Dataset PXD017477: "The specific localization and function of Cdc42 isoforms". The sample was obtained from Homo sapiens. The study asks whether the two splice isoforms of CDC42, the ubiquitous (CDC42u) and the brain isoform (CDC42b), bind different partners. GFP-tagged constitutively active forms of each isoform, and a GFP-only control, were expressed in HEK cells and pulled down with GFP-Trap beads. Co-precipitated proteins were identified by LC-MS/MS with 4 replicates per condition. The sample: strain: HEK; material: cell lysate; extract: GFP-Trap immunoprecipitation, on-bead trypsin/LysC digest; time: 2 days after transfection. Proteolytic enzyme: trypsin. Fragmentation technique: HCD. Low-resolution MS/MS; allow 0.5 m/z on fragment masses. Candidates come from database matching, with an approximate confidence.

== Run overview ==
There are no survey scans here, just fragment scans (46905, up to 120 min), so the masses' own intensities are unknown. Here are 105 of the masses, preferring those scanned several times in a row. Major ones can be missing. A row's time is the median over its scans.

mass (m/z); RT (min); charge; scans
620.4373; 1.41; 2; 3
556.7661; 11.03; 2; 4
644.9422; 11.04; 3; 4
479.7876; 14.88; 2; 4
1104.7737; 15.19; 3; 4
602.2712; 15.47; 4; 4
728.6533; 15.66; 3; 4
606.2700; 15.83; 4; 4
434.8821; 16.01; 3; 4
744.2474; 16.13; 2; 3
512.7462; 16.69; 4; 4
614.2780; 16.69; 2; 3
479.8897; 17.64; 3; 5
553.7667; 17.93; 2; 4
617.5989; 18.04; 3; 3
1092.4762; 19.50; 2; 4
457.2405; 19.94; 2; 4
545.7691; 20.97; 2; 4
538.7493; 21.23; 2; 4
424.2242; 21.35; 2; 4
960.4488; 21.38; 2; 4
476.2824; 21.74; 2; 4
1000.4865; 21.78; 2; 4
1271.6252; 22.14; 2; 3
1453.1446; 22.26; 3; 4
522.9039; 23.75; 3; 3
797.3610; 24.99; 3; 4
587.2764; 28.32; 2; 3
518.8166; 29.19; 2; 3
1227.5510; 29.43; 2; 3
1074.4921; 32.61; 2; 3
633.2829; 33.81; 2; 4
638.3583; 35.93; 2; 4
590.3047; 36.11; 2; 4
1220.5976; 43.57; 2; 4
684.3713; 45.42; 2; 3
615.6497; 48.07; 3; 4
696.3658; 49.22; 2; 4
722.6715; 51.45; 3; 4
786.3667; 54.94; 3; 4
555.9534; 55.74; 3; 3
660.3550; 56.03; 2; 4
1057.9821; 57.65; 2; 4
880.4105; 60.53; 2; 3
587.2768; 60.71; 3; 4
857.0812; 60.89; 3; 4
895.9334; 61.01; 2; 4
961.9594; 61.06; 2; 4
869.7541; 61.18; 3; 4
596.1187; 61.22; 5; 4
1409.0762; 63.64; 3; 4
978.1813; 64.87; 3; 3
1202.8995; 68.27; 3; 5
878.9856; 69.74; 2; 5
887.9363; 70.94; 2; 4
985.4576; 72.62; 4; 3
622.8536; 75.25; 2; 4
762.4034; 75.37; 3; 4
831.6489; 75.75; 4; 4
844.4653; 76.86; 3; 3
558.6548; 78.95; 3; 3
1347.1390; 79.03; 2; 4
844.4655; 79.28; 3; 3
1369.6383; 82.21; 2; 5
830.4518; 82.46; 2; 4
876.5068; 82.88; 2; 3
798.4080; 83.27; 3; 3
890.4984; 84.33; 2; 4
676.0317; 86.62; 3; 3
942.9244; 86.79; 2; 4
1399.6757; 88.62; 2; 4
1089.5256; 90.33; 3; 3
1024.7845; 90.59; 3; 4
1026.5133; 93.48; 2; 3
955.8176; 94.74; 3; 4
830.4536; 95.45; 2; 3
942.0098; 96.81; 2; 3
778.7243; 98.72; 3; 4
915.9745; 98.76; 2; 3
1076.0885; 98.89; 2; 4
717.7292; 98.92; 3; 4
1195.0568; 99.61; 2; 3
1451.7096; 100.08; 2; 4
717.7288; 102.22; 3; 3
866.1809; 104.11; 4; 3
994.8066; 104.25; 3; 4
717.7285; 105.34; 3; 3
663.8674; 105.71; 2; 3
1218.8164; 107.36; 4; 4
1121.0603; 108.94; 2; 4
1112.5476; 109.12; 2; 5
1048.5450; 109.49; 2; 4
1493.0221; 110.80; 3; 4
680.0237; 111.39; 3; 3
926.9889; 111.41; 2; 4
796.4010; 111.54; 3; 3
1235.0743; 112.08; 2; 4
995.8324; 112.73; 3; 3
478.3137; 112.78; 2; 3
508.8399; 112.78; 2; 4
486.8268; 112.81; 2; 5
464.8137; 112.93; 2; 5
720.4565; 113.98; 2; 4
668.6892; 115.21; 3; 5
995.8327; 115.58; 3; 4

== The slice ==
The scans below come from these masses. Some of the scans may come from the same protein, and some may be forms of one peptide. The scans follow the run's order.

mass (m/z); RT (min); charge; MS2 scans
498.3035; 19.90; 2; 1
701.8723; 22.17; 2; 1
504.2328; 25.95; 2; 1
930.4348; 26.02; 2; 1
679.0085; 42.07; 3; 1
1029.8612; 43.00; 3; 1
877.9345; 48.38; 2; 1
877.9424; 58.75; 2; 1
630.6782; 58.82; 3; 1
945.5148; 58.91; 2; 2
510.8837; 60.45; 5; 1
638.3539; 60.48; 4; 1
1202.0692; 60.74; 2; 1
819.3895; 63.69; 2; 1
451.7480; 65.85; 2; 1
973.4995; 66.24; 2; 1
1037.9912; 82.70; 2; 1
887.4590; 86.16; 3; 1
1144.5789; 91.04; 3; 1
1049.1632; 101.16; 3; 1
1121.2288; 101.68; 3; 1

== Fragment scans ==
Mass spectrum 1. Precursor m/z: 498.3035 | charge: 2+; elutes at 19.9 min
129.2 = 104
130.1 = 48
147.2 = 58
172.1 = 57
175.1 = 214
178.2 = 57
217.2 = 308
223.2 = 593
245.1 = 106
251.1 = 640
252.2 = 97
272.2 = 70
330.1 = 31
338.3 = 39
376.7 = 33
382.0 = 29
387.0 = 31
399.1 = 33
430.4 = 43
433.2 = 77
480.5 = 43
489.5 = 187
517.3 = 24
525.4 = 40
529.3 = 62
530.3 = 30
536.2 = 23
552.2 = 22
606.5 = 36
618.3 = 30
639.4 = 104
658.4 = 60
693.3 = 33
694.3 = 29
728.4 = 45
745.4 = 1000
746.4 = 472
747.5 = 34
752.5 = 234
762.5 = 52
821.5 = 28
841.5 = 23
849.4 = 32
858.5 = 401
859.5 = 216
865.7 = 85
Marked peaks:
ion	m/z
y1 +R	175.1
y4 +LLK	529.3
y5 +E	658.4
y6 +S	745.4
y7 +L	858.5
b2 +HL	251.1
b6	693.3
b7 +K	821.5
y6-NH3	728.4
y7-NH3	841.5
a2	223.2
p-H2O++	489.5
y6 isotope	746.4
y7 isotope	859.5
Peptide matches: {"HLSELLKR": "99%"}

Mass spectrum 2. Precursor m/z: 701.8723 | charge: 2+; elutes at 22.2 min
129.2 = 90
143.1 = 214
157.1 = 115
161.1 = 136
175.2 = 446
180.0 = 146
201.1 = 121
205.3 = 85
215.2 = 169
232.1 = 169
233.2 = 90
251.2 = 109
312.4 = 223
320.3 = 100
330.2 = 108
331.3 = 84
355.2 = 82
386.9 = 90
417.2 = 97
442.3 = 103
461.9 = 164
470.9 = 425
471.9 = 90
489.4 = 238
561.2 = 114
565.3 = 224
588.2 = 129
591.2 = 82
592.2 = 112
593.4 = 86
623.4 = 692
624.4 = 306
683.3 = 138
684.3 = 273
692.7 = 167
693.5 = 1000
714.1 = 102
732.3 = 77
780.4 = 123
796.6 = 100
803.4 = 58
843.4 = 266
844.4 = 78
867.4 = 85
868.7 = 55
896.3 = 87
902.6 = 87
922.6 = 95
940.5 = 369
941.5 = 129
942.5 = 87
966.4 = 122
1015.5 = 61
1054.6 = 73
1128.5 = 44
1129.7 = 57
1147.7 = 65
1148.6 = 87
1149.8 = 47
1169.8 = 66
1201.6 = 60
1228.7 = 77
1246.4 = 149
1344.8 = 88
Marked peaks:
ion	m/z
y1 +R	175.2
y10	1246.4
y10++	623.4
b4	470.9
b9++ or y9-H2O++	565.3
p-H2O++	692.7
p-NH3++	693.5
b4 isotope	471.9
Peptide matches: {"RVNTLMHYNVR": "90%"}

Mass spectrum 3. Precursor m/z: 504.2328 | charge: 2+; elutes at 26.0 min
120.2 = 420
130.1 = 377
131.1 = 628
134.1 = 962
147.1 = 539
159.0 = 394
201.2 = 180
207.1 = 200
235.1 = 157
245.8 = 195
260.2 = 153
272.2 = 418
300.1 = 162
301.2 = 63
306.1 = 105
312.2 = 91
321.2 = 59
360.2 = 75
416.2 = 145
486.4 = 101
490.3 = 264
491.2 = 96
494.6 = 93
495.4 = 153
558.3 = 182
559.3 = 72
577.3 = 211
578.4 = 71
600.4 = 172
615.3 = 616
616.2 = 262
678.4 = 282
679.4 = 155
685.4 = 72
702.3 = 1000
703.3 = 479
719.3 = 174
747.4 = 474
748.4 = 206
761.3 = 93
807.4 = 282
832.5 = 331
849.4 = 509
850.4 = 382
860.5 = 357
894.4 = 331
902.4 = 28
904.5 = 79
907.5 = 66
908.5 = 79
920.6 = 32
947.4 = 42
Marked peaks:
ion	m/z
y4	558.3
y5 +G	615.3
y6 +S	702.3
y7 +F	849.4
y8 +A	920.6
b2 +SA	159.0
b3 +F	306.1
y2-NH3	321.2
y6-NH3	685.4
y7-H2O++	416.2
y8-H2O	902.4
a2	131.1
p-H2O++	495.4
imm(F)	120.2
y4 isotope	559.3
y5 isotope	616.2
y6 isotope	703.3
Peptide matches: {"SAFSGGYYR": "90%"}

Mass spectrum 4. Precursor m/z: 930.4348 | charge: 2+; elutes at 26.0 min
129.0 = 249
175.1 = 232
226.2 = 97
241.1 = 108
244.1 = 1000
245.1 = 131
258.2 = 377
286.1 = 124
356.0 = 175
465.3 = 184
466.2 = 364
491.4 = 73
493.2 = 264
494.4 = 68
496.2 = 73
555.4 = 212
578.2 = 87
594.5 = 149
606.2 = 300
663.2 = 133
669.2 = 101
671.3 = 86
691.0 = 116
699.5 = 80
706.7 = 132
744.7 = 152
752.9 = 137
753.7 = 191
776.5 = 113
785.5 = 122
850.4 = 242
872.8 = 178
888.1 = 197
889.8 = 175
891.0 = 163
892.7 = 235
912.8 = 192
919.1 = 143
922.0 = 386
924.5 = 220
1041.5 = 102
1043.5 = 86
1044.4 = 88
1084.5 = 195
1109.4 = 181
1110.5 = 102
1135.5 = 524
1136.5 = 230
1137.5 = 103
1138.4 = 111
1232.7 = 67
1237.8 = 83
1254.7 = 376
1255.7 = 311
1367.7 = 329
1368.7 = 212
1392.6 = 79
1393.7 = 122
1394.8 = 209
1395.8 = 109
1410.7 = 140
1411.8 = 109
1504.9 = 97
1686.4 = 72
Marked peaks:
ion	m/z
y1 +R	175.1
y3 +YK	466.2
y8	1084.5
y10 +GI	1254.7
y11 +L	1367.7
y12 +H	1504.9
y12++	752.9
b3 +DCH	356.0
b4 +H	493.2
b5 +L	606.2
b6 +G	663.2
b7 +I	776.5
y2-NH3	286.1
a4	465.3
a5	578.2
b4 isotope	494.4
y10 isotope	1255.7
y11 isotope	1368.7
Peptide matches: {"DCHHLGIQNNFDYKR": "90%"}

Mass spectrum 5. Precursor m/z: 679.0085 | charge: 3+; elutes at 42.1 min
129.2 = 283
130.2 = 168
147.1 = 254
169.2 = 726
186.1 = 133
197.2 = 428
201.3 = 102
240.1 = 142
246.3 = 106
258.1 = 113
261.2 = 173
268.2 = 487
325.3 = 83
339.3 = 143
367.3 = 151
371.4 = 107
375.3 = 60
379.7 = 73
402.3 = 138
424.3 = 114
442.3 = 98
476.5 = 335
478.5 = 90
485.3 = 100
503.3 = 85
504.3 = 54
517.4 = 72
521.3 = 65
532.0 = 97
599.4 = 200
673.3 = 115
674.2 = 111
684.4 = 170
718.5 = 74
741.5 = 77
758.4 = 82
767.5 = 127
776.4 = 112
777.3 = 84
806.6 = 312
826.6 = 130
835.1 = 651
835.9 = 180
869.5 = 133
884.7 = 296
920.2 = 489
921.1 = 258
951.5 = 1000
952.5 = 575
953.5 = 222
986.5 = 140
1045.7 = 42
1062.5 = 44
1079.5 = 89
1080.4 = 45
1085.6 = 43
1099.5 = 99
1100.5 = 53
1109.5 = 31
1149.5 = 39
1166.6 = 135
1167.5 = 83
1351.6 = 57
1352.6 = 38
Marked peaks:
ion	m/z
y1 +K	147.1
y2 +V	246.3
y3 +R	402.3
y4 +D	517.4
y6 +CF	767.5
y8 +PS	951.5
y8++	476.5
y9 +Q	1079.5
y10 +S	1166.6
y12 +GQ	1351.6
y14++ +PY	806.6
y15++ +G	835.1
y16++ +V	884.7
y17++ +A	920.2
b2 +PV	197.2
b3 +A	268.2
b4 +V	367.3
b5 +G	424.3
b6 +P	521.3
b6++	261.2
b7 +Y	684.4
b8 +G	741.5
b8++	371.4
b9 +Q	869.5
y1-H2O	129.2
y9-NH3	1062.5
y10-NH3	1149.5
b6-H2O	503.3
a2	169.2
a3	240.1
a4	339.3
p-H2O+++	673.3
y8 isotope	952.5
y9 isotope	1080.4
y10 isotope	1167.5
y12 isotope	1352.6
Peptide matches: {"PVAVGPYGQSQPSCFDRVK": "90%"}

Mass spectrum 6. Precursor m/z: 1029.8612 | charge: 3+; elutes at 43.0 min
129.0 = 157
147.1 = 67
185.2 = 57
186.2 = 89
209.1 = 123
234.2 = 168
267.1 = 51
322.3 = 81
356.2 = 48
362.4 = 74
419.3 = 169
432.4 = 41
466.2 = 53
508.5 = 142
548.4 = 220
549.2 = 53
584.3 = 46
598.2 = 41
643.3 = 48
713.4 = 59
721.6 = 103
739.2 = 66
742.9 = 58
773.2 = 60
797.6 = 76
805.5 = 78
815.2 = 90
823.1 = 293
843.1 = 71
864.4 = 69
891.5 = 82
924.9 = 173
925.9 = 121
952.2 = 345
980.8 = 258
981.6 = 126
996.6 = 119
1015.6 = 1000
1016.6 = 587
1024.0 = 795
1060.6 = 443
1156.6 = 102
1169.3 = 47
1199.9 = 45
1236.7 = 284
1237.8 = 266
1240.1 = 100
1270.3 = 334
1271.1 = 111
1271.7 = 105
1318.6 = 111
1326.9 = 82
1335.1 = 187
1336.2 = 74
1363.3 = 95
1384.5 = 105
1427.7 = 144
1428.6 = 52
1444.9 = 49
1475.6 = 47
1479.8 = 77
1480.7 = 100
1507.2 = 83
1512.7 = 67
Marked peaks:
ion	m/z
y1 +K	147.1
y2 +S	234.2
y3 +K	362.4
y4 +G	419.3
y5 +E	548.4
y8 +EVD	891.5
y22++	1326.9
y25++ +ALL	1475.6
b2 +HA	209.1
b3 +L	322.3
b14++	864.4
b21++	1270.3
b22++ +E	1335.1
b23++ +G	1363.3
b24++ +K	1427.7
b24+++	952.2
y1-H2O	129.0
y13-H2O++	721.6
y5 isotope	549.2
Peptide matches: {"HALLEEENRVWHLVRPTDEVDEGKSK selected as M+1": "85%"}

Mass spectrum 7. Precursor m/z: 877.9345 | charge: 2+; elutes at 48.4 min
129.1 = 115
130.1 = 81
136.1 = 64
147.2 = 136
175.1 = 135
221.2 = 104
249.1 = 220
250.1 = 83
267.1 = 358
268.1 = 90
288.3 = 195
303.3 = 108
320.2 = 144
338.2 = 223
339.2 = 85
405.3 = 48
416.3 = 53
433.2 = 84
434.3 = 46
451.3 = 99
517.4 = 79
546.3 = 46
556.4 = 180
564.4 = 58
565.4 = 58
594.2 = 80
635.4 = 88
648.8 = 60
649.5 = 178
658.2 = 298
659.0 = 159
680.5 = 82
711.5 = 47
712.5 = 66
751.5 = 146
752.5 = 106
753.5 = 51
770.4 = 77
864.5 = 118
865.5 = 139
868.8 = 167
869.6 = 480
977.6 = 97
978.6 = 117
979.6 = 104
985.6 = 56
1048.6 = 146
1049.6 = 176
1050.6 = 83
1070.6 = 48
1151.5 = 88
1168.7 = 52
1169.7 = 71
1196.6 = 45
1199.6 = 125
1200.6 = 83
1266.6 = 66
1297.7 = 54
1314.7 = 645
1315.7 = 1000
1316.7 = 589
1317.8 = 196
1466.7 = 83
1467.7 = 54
Marked peaks:
ion	m/z
y1 +R	175.1
y7	985.6
y10 +DVD	1314.7
y10++	658.2
b7	770.4
y10-NH3	1297.7
y10-H2O++	648.8
y12-H2O	1466.7
a1	129.1
y4 or b5	556.4
y9 or b10	1199.6
p-H2O++	868.8
imm(Y)	136.1
Peptide matches: {"RNGIDVDKWDYFAR": "90%"}

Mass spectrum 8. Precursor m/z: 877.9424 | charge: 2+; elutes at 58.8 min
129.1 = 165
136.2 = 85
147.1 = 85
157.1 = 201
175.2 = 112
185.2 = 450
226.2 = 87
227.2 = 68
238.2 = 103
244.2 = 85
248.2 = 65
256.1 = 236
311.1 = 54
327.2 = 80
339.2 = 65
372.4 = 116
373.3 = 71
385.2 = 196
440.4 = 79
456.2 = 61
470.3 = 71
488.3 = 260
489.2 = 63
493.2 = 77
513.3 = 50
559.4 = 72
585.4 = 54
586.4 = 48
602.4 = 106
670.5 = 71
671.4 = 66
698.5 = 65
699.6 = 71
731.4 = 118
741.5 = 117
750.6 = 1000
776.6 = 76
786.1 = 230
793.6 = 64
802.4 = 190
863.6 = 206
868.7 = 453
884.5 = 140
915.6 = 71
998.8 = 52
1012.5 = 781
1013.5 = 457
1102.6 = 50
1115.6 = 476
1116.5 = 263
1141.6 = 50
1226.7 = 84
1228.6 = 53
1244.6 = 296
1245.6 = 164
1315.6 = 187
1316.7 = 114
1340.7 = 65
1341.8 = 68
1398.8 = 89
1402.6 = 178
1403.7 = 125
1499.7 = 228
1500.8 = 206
Marked peaks:
ion	m/z
y1 +R	175.2
y5	602.4
y6 +E	731.4
y7 +A	802.4
y8 +I	915.6
y9 +P	1012.5
y10 +C	1115.6
y11 +E	1244.6
y12 +A	1315.6
y13 +S	1402.6
y14 +P	1499.7
y14++	750.6
y15++ +A	786.1
b2 +AL	185.2
b3 +A	256.1
b5 +PS	440.4
y4-NH3	456.2
y5-NH3	585.4
y11-H2O	1226.7
y14-H2O++	741.5
b3-H2O	238.2
b6-H2O	493.2
a2 or y1-H2O	157.1
p-H2O++	868.7
y9 isotope	1013.5
y10 isotope	1116.5
y11 isotope	1245.6
y12 isotope	1316.7
y13 isotope	1403.7
y14 isotope	1500.8
Peptide matches: {"ALAPSAECPIAEENLAR": "90%"}

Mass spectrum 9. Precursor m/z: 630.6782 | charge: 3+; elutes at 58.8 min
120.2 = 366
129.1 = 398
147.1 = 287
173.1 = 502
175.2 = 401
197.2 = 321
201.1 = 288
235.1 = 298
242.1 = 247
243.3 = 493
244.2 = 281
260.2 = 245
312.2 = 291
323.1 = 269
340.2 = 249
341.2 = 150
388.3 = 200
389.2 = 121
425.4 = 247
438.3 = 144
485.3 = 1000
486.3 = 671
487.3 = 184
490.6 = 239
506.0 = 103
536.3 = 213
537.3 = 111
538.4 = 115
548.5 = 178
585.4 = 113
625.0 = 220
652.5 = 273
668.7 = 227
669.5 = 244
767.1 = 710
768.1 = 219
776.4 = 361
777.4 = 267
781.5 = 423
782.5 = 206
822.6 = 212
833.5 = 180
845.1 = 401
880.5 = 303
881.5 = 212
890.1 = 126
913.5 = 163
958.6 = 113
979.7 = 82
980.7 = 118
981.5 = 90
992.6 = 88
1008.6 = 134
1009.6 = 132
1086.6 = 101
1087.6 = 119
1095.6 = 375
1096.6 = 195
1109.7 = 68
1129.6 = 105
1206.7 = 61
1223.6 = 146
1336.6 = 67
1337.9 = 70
Marked peaks:
ion	m/z
y1 +R	175.2
y2 +H	312.2
y3 +L	425.4
y4 +L	538.4
y5 +N	652.5
y6 +E	781.5
y7 +V	880.5
y8 +Q	1008.6
y9 +S	1095.6
y9++	548.5
y10 +Q	1223.6
y11 +L	1336.6
y13++ +PV	767.1
b9++	506.0
b10 +V	1109.7
y10-NH3	1206.7
b3-H2O	340.2
b4-NH3	438.3
b5-H2O	536.3
b9-H2O	992.6
p-H2O+++	625.0
y6 isotope	782.5
y9 isotope	1096.6
Peptide matches: {"QTQPVLQSQVENLLHR": "99%"}

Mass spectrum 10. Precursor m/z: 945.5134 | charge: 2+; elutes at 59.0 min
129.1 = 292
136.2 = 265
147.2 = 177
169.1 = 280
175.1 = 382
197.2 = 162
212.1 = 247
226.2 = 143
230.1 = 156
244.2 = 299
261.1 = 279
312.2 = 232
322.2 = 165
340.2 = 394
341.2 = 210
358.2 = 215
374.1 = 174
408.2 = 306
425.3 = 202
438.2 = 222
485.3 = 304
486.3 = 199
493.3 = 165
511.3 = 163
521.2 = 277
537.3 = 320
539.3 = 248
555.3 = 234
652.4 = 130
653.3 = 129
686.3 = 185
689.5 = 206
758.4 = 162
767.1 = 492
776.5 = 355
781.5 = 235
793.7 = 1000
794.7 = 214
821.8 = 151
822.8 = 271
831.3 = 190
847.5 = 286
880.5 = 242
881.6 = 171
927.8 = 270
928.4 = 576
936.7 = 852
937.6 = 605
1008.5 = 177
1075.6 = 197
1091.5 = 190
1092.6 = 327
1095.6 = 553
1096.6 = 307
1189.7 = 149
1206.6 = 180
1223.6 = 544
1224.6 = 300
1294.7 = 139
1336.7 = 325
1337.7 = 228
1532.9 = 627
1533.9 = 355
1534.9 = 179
The same neutral mass as scan 9, in a different charge state and at about the same time. Recurring here: scan 9's y5, y6, y7, y8, y9, y10, y11 and y13++.
Marked peaks:
ion	m/z
y1 +R	175.1
y2 +H	312.2
y3 +L	425.3
y5 +NL	652.4
y6 +E	781.5
y7 +V	880.5
y8 +Q	1008.5
y9 +S	1095.6
y10 +Q	1223.6
y11 +L	1336.7
y13 +PV	1532.9
y13++	767.1
b2 +QT	230.1
b3 +Q	358.2
y3-NH3	408.2
y4-NH3	521.2
y10-NH3	1206.6
b2-H2O	212.1
b3-H2O	340.2
b4-NH3	438.2
b5-NH3	537.3
b10-H2O	1091.5
p-H2O++	936.7
y9 isotope	1096.6
y10 isotope	1224.6
y11 isotope	1337.7
y13 isotope	1533.9
Peptide matches: {"QTQPVLQSQVENLLHR": "99%"}

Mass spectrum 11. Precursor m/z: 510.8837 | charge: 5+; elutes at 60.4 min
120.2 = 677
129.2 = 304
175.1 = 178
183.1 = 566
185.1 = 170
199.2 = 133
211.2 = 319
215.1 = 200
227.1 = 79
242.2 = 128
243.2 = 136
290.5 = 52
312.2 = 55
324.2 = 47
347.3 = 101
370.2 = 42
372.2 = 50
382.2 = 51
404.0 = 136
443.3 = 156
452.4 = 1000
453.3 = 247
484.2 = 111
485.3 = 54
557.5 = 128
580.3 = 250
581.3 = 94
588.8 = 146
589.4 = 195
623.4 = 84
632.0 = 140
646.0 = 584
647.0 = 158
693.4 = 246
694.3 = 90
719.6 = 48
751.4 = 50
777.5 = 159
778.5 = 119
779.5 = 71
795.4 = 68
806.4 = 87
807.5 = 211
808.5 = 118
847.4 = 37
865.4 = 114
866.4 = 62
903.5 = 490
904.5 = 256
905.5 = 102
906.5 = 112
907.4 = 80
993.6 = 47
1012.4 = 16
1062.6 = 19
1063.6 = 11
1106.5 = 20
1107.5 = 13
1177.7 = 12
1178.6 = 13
Marked peaks:
ion	m/z
y1 +R	175.1
y2 +H	312.2
y3 +M	443.3
y4 +H	580.3
y4++	290.5
y5 +L	693.4
y5++	347.3
y6 +L	806.4
y6++	404.0
y7 +P	903.5
y7++	452.4
y9++ +PI	557.5
b2 +LA	185.1
b7	807.5
b10 +PSA	1062.6
b11++ +N	588.8
b12++ +N	646.0
b13++ +F	719.6
imm(F)	120.2
y4 isotope	581.3
y5 isotope	694.3
b7 isotope	808.5
b10 isotope	1063.6
Peptide matches: {"LAIKPFHPSANNFPIPLLHMHR": "99%"}

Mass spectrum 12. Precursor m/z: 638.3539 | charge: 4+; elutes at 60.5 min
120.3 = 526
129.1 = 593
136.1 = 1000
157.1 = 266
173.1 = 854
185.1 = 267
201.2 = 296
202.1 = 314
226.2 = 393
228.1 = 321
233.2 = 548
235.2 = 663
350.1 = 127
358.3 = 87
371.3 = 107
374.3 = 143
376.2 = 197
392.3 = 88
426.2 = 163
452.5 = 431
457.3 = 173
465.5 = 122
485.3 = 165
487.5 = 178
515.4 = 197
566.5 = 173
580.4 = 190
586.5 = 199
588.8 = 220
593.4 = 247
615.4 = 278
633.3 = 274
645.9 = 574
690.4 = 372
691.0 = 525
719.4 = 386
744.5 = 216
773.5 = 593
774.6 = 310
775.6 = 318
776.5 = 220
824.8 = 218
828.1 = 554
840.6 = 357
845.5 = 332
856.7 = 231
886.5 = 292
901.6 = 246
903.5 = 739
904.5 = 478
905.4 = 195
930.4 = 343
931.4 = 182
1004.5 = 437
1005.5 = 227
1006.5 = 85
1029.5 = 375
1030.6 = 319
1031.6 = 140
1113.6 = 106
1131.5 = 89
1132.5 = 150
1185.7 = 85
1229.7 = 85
The same neutral mass as scan 11, at another charge and at about the same time. Recurring here: that scan's b2, b11++, b12++, b13++, y4 and y7.
Marked peaks:
ion	m/z
y4	580.4
y7 +PLL	903.5
y9 +PI	1113.6
b2 +LA	185.1
b11++	588.8
b12++ +N	645.9
b13++ +F	719.4
b15++ +PI	824.8
a2 or y1-H2O	157.1
b4 or y3-NH3	426.2
y7++ or b8++	452.5
b8-H2O or y7-NH3	886.5
imm(F)	120.3
Peptide matches: {"LAIKPFHPSANNFPIPLLHMHR": "90%"}

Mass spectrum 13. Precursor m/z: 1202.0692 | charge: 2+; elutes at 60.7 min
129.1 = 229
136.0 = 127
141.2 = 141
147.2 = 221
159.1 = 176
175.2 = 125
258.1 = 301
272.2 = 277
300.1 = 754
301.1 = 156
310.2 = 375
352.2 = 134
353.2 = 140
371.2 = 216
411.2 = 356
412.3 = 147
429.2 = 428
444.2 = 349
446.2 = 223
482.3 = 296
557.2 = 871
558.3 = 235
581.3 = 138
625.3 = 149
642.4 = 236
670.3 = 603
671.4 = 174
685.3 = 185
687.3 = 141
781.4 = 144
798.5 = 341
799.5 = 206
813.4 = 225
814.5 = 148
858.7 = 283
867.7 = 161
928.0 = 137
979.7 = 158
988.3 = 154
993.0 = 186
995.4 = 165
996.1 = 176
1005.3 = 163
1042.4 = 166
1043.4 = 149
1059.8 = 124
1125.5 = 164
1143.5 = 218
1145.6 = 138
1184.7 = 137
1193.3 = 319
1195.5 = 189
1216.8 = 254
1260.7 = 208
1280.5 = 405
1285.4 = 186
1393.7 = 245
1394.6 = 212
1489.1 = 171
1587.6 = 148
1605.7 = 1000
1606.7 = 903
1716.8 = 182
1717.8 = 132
Marked peaks:
ion	m/z
y1 +K	147.2
y2 +Y	310.2
y3 +T	411.2
y4 +A	482.3
y5 +V	581.3
y7 +EC	813.4
y9 +ND	1042.4
y10 +T	1143.5
y11 +H	1280.5
y12 +L	1393.7
y14 +PD	1605.7
y15++ +Q	867.7
y19++	1145.6
b2 +IW	300.1
b3 +E	429.2
b4 +Q	557.2
b5 +I	670.3
b6 +Q	798.5
b10	1260.7
y1-H2O	129.1
y10-H2O	1125.5
y15-NH3	1716.8
b6-NH3	781.4
a2	272.2
a5	642.4
p-H2O++	1193.3
imm(Y)	136.0
imm(W)	159.1
b4 isotope	558.3
b5 isotope	671.4
b6 isotope	799.5
y7 isotope	814.5
y12 isotope	1394.6
y14 isotope	1606.7
y15-NH3 isotope	1717.8
Peptide matches: {"IWEQIQPDLHTNDECVATYK": "90%"}

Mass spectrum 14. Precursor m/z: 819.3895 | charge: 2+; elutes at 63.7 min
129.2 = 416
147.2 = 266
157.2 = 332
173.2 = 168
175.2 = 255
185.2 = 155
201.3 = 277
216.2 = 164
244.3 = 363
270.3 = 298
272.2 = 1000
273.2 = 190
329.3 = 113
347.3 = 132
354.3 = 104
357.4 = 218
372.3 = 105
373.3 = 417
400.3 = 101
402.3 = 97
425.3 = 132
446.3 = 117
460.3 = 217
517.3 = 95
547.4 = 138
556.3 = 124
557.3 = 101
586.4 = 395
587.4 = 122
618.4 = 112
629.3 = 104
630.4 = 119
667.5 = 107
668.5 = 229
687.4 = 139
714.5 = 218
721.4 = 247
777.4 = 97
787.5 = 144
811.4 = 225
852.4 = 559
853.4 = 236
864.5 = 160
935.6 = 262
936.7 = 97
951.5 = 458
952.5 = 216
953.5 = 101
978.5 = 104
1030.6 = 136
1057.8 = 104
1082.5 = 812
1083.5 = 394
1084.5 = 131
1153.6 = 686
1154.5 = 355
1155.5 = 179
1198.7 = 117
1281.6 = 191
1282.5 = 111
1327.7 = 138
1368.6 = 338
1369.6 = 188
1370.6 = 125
Marked peaks:
ion	m/z
y1 +K	147.2
y3 +PE	373.3
y4 +S	460.3
y5 +S	547.4
y6 +A	618.4
y7 +C	721.4
y8 +M	852.4
y9 +V	951.5
y10 +M	1082.5
y11 +A	1153.6
y12 +Q	1281.6
y13 +S	1368.6
b2 +GV	157.2
b3 +L	270.3
b4 +S	357.4
b6 +QA	556.3
b7 +M	687.4
a2	129.2
a4	329.3
y8 isotope	853.4
y9 isotope	952.5
y10 isotope	1083.5
y11 isotope	1154.5
y12 isotope	1282.5
y13 isotope	1369.6
Peptide matches: {"GVLSQAMVMCASSPEK": "90%"}

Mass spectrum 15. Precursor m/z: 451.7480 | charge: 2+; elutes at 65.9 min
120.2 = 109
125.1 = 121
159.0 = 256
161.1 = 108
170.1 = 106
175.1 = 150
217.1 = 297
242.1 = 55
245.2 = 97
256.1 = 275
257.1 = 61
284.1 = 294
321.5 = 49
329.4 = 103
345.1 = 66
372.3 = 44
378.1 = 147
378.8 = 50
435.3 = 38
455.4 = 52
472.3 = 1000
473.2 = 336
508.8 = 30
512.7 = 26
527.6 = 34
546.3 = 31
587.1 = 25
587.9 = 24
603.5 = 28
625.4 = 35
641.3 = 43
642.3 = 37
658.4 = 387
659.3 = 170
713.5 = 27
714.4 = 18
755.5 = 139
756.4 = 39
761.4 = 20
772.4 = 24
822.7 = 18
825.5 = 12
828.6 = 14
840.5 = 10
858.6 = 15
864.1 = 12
Marked peaks:
ion	m/z
y1 +R	175.1
y4 +PSL	472.3
y5 +W	658.4
y6 +P	755.5
y6++	378.1
b2 +FP	245.2
y4-NH3	455.4
y5-NH3	641.3
a2	217.1
imm(W)	159.0
y4 isotope	473.2
y5 isotope	659.3
y6 isotope	756.4
Peptide matches: {"FPWPSLR": "65%"}

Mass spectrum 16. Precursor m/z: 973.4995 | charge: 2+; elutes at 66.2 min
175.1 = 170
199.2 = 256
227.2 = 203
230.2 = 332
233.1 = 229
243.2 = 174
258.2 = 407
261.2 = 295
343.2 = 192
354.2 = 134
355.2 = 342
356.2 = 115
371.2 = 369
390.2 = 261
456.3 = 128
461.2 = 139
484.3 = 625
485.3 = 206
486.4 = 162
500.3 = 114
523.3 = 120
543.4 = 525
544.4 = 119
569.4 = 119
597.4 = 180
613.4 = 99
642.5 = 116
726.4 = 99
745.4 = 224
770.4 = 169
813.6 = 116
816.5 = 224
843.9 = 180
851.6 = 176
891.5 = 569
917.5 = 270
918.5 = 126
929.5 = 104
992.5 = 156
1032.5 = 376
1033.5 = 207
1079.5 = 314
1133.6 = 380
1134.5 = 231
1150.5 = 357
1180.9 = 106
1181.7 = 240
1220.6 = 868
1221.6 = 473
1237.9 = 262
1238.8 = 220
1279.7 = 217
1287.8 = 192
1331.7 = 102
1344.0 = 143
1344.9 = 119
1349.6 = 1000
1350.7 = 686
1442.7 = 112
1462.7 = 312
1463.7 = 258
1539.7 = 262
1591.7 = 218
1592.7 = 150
Marked peaks:
ion	m/z
y1 +R	175.1
y5	543.4
y6 +V	642.5
y7 +C	745.4
y8 +A	816.5
y9 +T	917.5
y10 +D	1032.5
y11 +T	1133.6
y12 +S	1220.6
y13 +E	1349.6
y14 +I	1462.7
y15 +E	1591.7
b2 +IL	227.2
b3 +Q	355.2
b4 +E	484.3
b5 +I	597.4
b6 +E	726.4
b7 +S	813.6
y3-H2O	371.2
y13-H2O	1331.7
b14-H2O	1442.7
b15-H2O	1539.7
a2	199.2
a4	456.3
a5	569.4
b3 isotope	356.2
b4 isotope	485.3
y5 isotope	544.4
y9 isotope	918.5
y10 isotope	1033.5
y11 isotope	1134.5
y12 isotope	1221.6
y13 isotope	1350.7
y14 isotope	1463.7
y15 isotope	1592.7
Peptide matches: {"ILQEIESTDTACVGPTLR": "90%"}

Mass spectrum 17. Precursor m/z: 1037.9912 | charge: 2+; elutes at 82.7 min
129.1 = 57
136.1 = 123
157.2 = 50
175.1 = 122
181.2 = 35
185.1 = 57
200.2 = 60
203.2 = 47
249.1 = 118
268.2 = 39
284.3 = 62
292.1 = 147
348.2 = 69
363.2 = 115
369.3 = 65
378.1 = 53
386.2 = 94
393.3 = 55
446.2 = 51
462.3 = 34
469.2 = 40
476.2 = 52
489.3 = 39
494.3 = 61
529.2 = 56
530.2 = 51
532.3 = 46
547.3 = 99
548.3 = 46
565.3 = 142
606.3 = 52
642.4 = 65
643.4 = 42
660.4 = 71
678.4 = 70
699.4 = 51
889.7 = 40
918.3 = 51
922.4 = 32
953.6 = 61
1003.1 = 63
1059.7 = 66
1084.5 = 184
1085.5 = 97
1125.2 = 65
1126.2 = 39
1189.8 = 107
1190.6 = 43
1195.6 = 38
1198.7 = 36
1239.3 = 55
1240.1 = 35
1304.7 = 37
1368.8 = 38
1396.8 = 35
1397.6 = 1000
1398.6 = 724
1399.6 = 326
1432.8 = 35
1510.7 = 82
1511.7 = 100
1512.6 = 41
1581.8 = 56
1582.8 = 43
Marked peaks:
ion	m/z
y3 +PNR	386.2
y5 +GY	606.3
y9	1084.5
y12 +PCL	1397.6
y12++	699.4
y13 +L	1510.7
y14 +A	1581.8
b2 +TT	203.2
b4 +YQ	494.3
b5 +A	565.3
b6 +L	678.4
y1-H2O	157.2
y3-NH3	369.3
y4-NH3	532.3
b2-H2O	185.1
b3-H2O	348.2
b4-H2O	476.2
b5-H2O	547.3
b6-H2O	660.4
y1 or a2	175.1
imm(Y)	136.1
y9 isotope	1085.5
y12 isotope	1398.6
y14 isotope	1582.8
Peptide matches: {"TTYQALPCLPSMYGYPNR": "90%"}

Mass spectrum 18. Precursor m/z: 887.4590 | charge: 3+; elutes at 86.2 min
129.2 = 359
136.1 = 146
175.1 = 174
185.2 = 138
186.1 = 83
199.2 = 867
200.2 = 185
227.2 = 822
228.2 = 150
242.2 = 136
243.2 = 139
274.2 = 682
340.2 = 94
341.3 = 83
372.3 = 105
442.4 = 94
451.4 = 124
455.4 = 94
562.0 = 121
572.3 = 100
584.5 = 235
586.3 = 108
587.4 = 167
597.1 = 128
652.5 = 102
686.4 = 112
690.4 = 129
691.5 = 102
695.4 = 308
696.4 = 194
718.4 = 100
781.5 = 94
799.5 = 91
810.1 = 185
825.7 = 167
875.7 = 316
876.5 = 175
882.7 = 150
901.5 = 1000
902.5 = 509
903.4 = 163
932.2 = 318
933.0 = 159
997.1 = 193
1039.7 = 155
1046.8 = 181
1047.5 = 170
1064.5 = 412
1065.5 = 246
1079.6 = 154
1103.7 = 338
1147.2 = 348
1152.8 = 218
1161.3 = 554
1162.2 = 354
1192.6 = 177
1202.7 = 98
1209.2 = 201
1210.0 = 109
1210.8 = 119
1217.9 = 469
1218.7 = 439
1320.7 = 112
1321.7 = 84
Marked peaks:
ion	m/z
y1 +R	175.1
y2 +V	274.2
y5 +PTD	587.4
y6 +C	690.4
y8 +PN	901.5
y8++	451.4
y9 +Y	1064.5
y10 +K	1192.6
y10++	597.1
y11 +Q	1320.7
y14++ +NAL	810.1
y15++ +M	875.7
y16++ +I	932.2
y18++ +TQ	1046.8
y19++ +N	1103.7
y20++ +D	1161.3
y21++ +L	1217.9
b2 +LL	227.2
b3 +L	340.2
b4 +D	455.4
y3-NH3	372.3
y9-NH3	1047.5
b7-NH3	781.5
a2	199.2
imm(Y)	136.1
y8 isotope	902.5
y9 isotope	1065.5
y11 isotope	1321.7
Peptide matches: {"LLLDNTQIMNALQKYPNCPTDVR": "90%"}

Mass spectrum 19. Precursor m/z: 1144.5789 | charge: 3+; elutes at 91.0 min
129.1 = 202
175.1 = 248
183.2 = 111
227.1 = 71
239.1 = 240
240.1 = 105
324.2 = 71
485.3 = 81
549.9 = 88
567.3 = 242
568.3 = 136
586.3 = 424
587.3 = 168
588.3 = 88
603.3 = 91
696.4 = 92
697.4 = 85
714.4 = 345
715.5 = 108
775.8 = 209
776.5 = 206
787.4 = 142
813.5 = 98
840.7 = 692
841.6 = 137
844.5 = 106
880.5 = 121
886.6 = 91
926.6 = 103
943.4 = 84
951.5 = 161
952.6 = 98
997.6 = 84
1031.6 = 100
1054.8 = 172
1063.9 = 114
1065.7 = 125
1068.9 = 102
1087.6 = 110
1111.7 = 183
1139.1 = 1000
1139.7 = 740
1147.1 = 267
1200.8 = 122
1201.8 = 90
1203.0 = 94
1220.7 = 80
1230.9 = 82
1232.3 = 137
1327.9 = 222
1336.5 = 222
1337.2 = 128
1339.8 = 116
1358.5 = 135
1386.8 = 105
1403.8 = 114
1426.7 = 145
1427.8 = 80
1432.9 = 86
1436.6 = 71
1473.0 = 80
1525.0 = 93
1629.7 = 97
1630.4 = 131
Marked peaks:
ion	m/z
y1 +R	175.1
y10	1031.6
y14++	775.8
y15++ +E	840.7
y19++	1054.8
y22++ +ALL	1203.0
b10++	549.9
b26++	1436.6
b30++	1629.7
y8-NH3	787.4
a4	485.3
y28++ or b14	1525.0
Peptide matches: {"NIRENEITGALLPCLDESRFENLGVSSLGER": "90%"}

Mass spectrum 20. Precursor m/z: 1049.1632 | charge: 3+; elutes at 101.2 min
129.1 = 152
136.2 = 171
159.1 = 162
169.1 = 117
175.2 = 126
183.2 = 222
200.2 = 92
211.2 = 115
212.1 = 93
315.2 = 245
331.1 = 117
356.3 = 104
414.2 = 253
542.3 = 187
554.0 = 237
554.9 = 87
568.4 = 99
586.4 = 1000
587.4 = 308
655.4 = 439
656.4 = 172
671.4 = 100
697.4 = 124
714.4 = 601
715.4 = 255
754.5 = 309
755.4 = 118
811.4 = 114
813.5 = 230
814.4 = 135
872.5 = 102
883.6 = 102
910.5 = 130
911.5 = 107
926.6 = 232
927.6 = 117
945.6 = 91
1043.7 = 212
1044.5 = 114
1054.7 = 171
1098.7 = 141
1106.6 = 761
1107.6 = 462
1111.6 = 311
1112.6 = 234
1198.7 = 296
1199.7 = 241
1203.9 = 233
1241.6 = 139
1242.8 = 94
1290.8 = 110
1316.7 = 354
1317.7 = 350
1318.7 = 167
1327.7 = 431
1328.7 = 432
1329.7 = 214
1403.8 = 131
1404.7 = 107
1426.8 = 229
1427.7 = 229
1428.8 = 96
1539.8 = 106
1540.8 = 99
Marked peaks:
ion	m/z
y4	568.4
y5 +E	697.4
y6 +N	811.4
y7 +V	910.5
y9 +PV	1106.6
y9++	554.0
y11 +PI	1316.7
y12 +S	1403.8
b3 +WAG	315.2
b4 +V	414.2
b8	945.6
y1-H2O	129.1
imm(Y)	136.2
imm(W)	159.1
y9 isotope	1107.6
y11 isotope	1317.7
y12 isotope	1404.7
Peptide matches: {"WAGVFRDIFEEDNYSPIPVVNEEEYK": "90%"}

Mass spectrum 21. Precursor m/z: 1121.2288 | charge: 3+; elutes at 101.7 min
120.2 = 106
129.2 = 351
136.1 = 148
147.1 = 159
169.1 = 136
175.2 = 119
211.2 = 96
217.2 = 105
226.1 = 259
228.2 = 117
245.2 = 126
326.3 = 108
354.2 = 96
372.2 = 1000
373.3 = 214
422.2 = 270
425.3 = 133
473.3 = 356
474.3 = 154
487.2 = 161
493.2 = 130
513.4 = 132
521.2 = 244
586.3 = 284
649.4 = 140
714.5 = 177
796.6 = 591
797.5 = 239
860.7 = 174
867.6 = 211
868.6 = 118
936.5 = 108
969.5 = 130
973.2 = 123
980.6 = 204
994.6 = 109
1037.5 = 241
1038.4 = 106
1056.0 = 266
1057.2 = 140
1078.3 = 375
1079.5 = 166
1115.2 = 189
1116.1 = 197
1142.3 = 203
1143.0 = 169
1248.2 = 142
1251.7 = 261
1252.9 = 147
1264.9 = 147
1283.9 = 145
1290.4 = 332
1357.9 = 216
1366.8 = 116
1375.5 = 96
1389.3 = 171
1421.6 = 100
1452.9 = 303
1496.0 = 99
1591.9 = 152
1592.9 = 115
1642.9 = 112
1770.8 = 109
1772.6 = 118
Marked peaks:
ion	m/z
y1 +K	147.1
y3 +PQ	372.2
y4 +T	473.3
y5 +I	586.3
y8 +APL	867.6
y9 +I	980.6
y12 +GDV	1251.7
y13 +D	1366.8
y15 +PQ	1591.9
y16++ +K	860.7
y25++	1421.6
b3 +[-17.0265]-QYF	422.2
b4 +V	521.2
b5 +Q	649.4
b14	1770.8
b17++ +PQD	1056.0
b19++ +GD	1142.3
b21++ +VI	1248.2
b22++ +A	1283.9
b26++	1496.0
y1-H2O	129.2
y3-H2O	354.2
y28-H2O+++	1078.3
a4	493.2
y7 or y15++	796.6
p-H2O+++	1115.2
imm(F)	120.2
imm(Y)	136.1
y3 isotope	373.3
y4 isotope	474.3
y8 isotope	868.6
y12 isotope	1252.9
y15 isotope	1592.9
Peptide matches: {"[-17.0265]-QYFVQWCADRNFTKPQDGDVIAPLITPQK": "90%"}

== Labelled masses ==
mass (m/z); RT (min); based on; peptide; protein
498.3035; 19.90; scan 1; HLSELLKR; ORC4
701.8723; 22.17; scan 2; RVNTLMHYNVR; PLXNB2
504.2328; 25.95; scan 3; SAFSGGYYR; -
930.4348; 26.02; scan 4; DCHHLGIQNNFDYKR; SAMHD1
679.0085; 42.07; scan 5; PVAVGPYGQSQPSCFDRVK; ROMO1
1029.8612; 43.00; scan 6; HALLEEENRVWHLVRPTDEVDEGKSK selected as M+1; PLXNB2
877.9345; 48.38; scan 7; RNGIDVDKWDYFAR; SAMHD1
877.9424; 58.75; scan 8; ALAPSAECPIAEENLAR; MCM3AP
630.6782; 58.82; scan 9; QTQPVLQSQVENLLHR; MCM3AP
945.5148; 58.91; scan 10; QTQPVLQSQVENLLHR; MCM3AP
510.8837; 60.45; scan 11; LAIKPFHPSANNFPIPLLHMHR; MCM3AP
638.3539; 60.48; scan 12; LAIKPFHPSANNFPIPLLHMHR; MCM3AP
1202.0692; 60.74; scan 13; IWEQIQPDLHTNDECVATYK; AIMP1
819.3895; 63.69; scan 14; GVLSQAMVMCASSPEK; AIMP1
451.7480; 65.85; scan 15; FPWPSLR (uncertain); AMFR, if the peptide is right
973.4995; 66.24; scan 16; ILQEIESTDTACVGPTLR; EXOC6
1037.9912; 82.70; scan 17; TTYQALPCLPSMYGYPNR; COPA
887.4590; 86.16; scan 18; LLLDNTQIMNALQKYPNCPTDVR; ORC4
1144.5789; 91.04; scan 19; NIRENEITGALLPCLDESRFENLGVSSLGER; SAMHD1
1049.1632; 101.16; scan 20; WAGVFRDIFEEDNYSPIPVVNEEEYK; EXOC6
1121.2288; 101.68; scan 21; [-17.0265]-QYFVQWCADRNFTKPQDGDVIAPLITPQK; SAMHD1

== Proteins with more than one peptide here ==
- Scans 1 and 18: 2 peptides of Origin recognition complex subunit 4 (ORC4, O43929). These scans cover residues 46-53 and 404-426 of its 436 residues.
- Scans 2 and 6: 2 peptides of Plexin-B2 (PLXNB2, O15031). These scans cover residues 1541-1551 and 1579-1604 of its 1838 residues.
- Scans 4, 7, 19 and 21: 4 peptides of Deoxynucleoside triphosphate triphosphohydrolase SAMHD1 (SAMHD1, Q9Y3Z3). These scans cover residues 67-97, 305-333 and 567-595 of its 626 residues.
- Scans 8, 9, 10, 11 and 12: 3 peptides of Germinal-center associated nuclear protein (MCM3AP, O60318). These scans cover residues 1278-1294, 1701-1716 and 1810-1831 of its 1980 residues.
- Scans 13 and 14: 2 peptides of Aminoacyl tRNA synthase complex-interacting multifunctional protein 1 (AIMP1, Q12904). These scans cover residues 220-235 and 270-289 of its 312 residues.
- Scans 16 and 20: 2 peptides of Exocyst complex component 6 (EXOC6, Q8TAG9). These scans cover residues 17-34 and 432-457 of its 804 residues.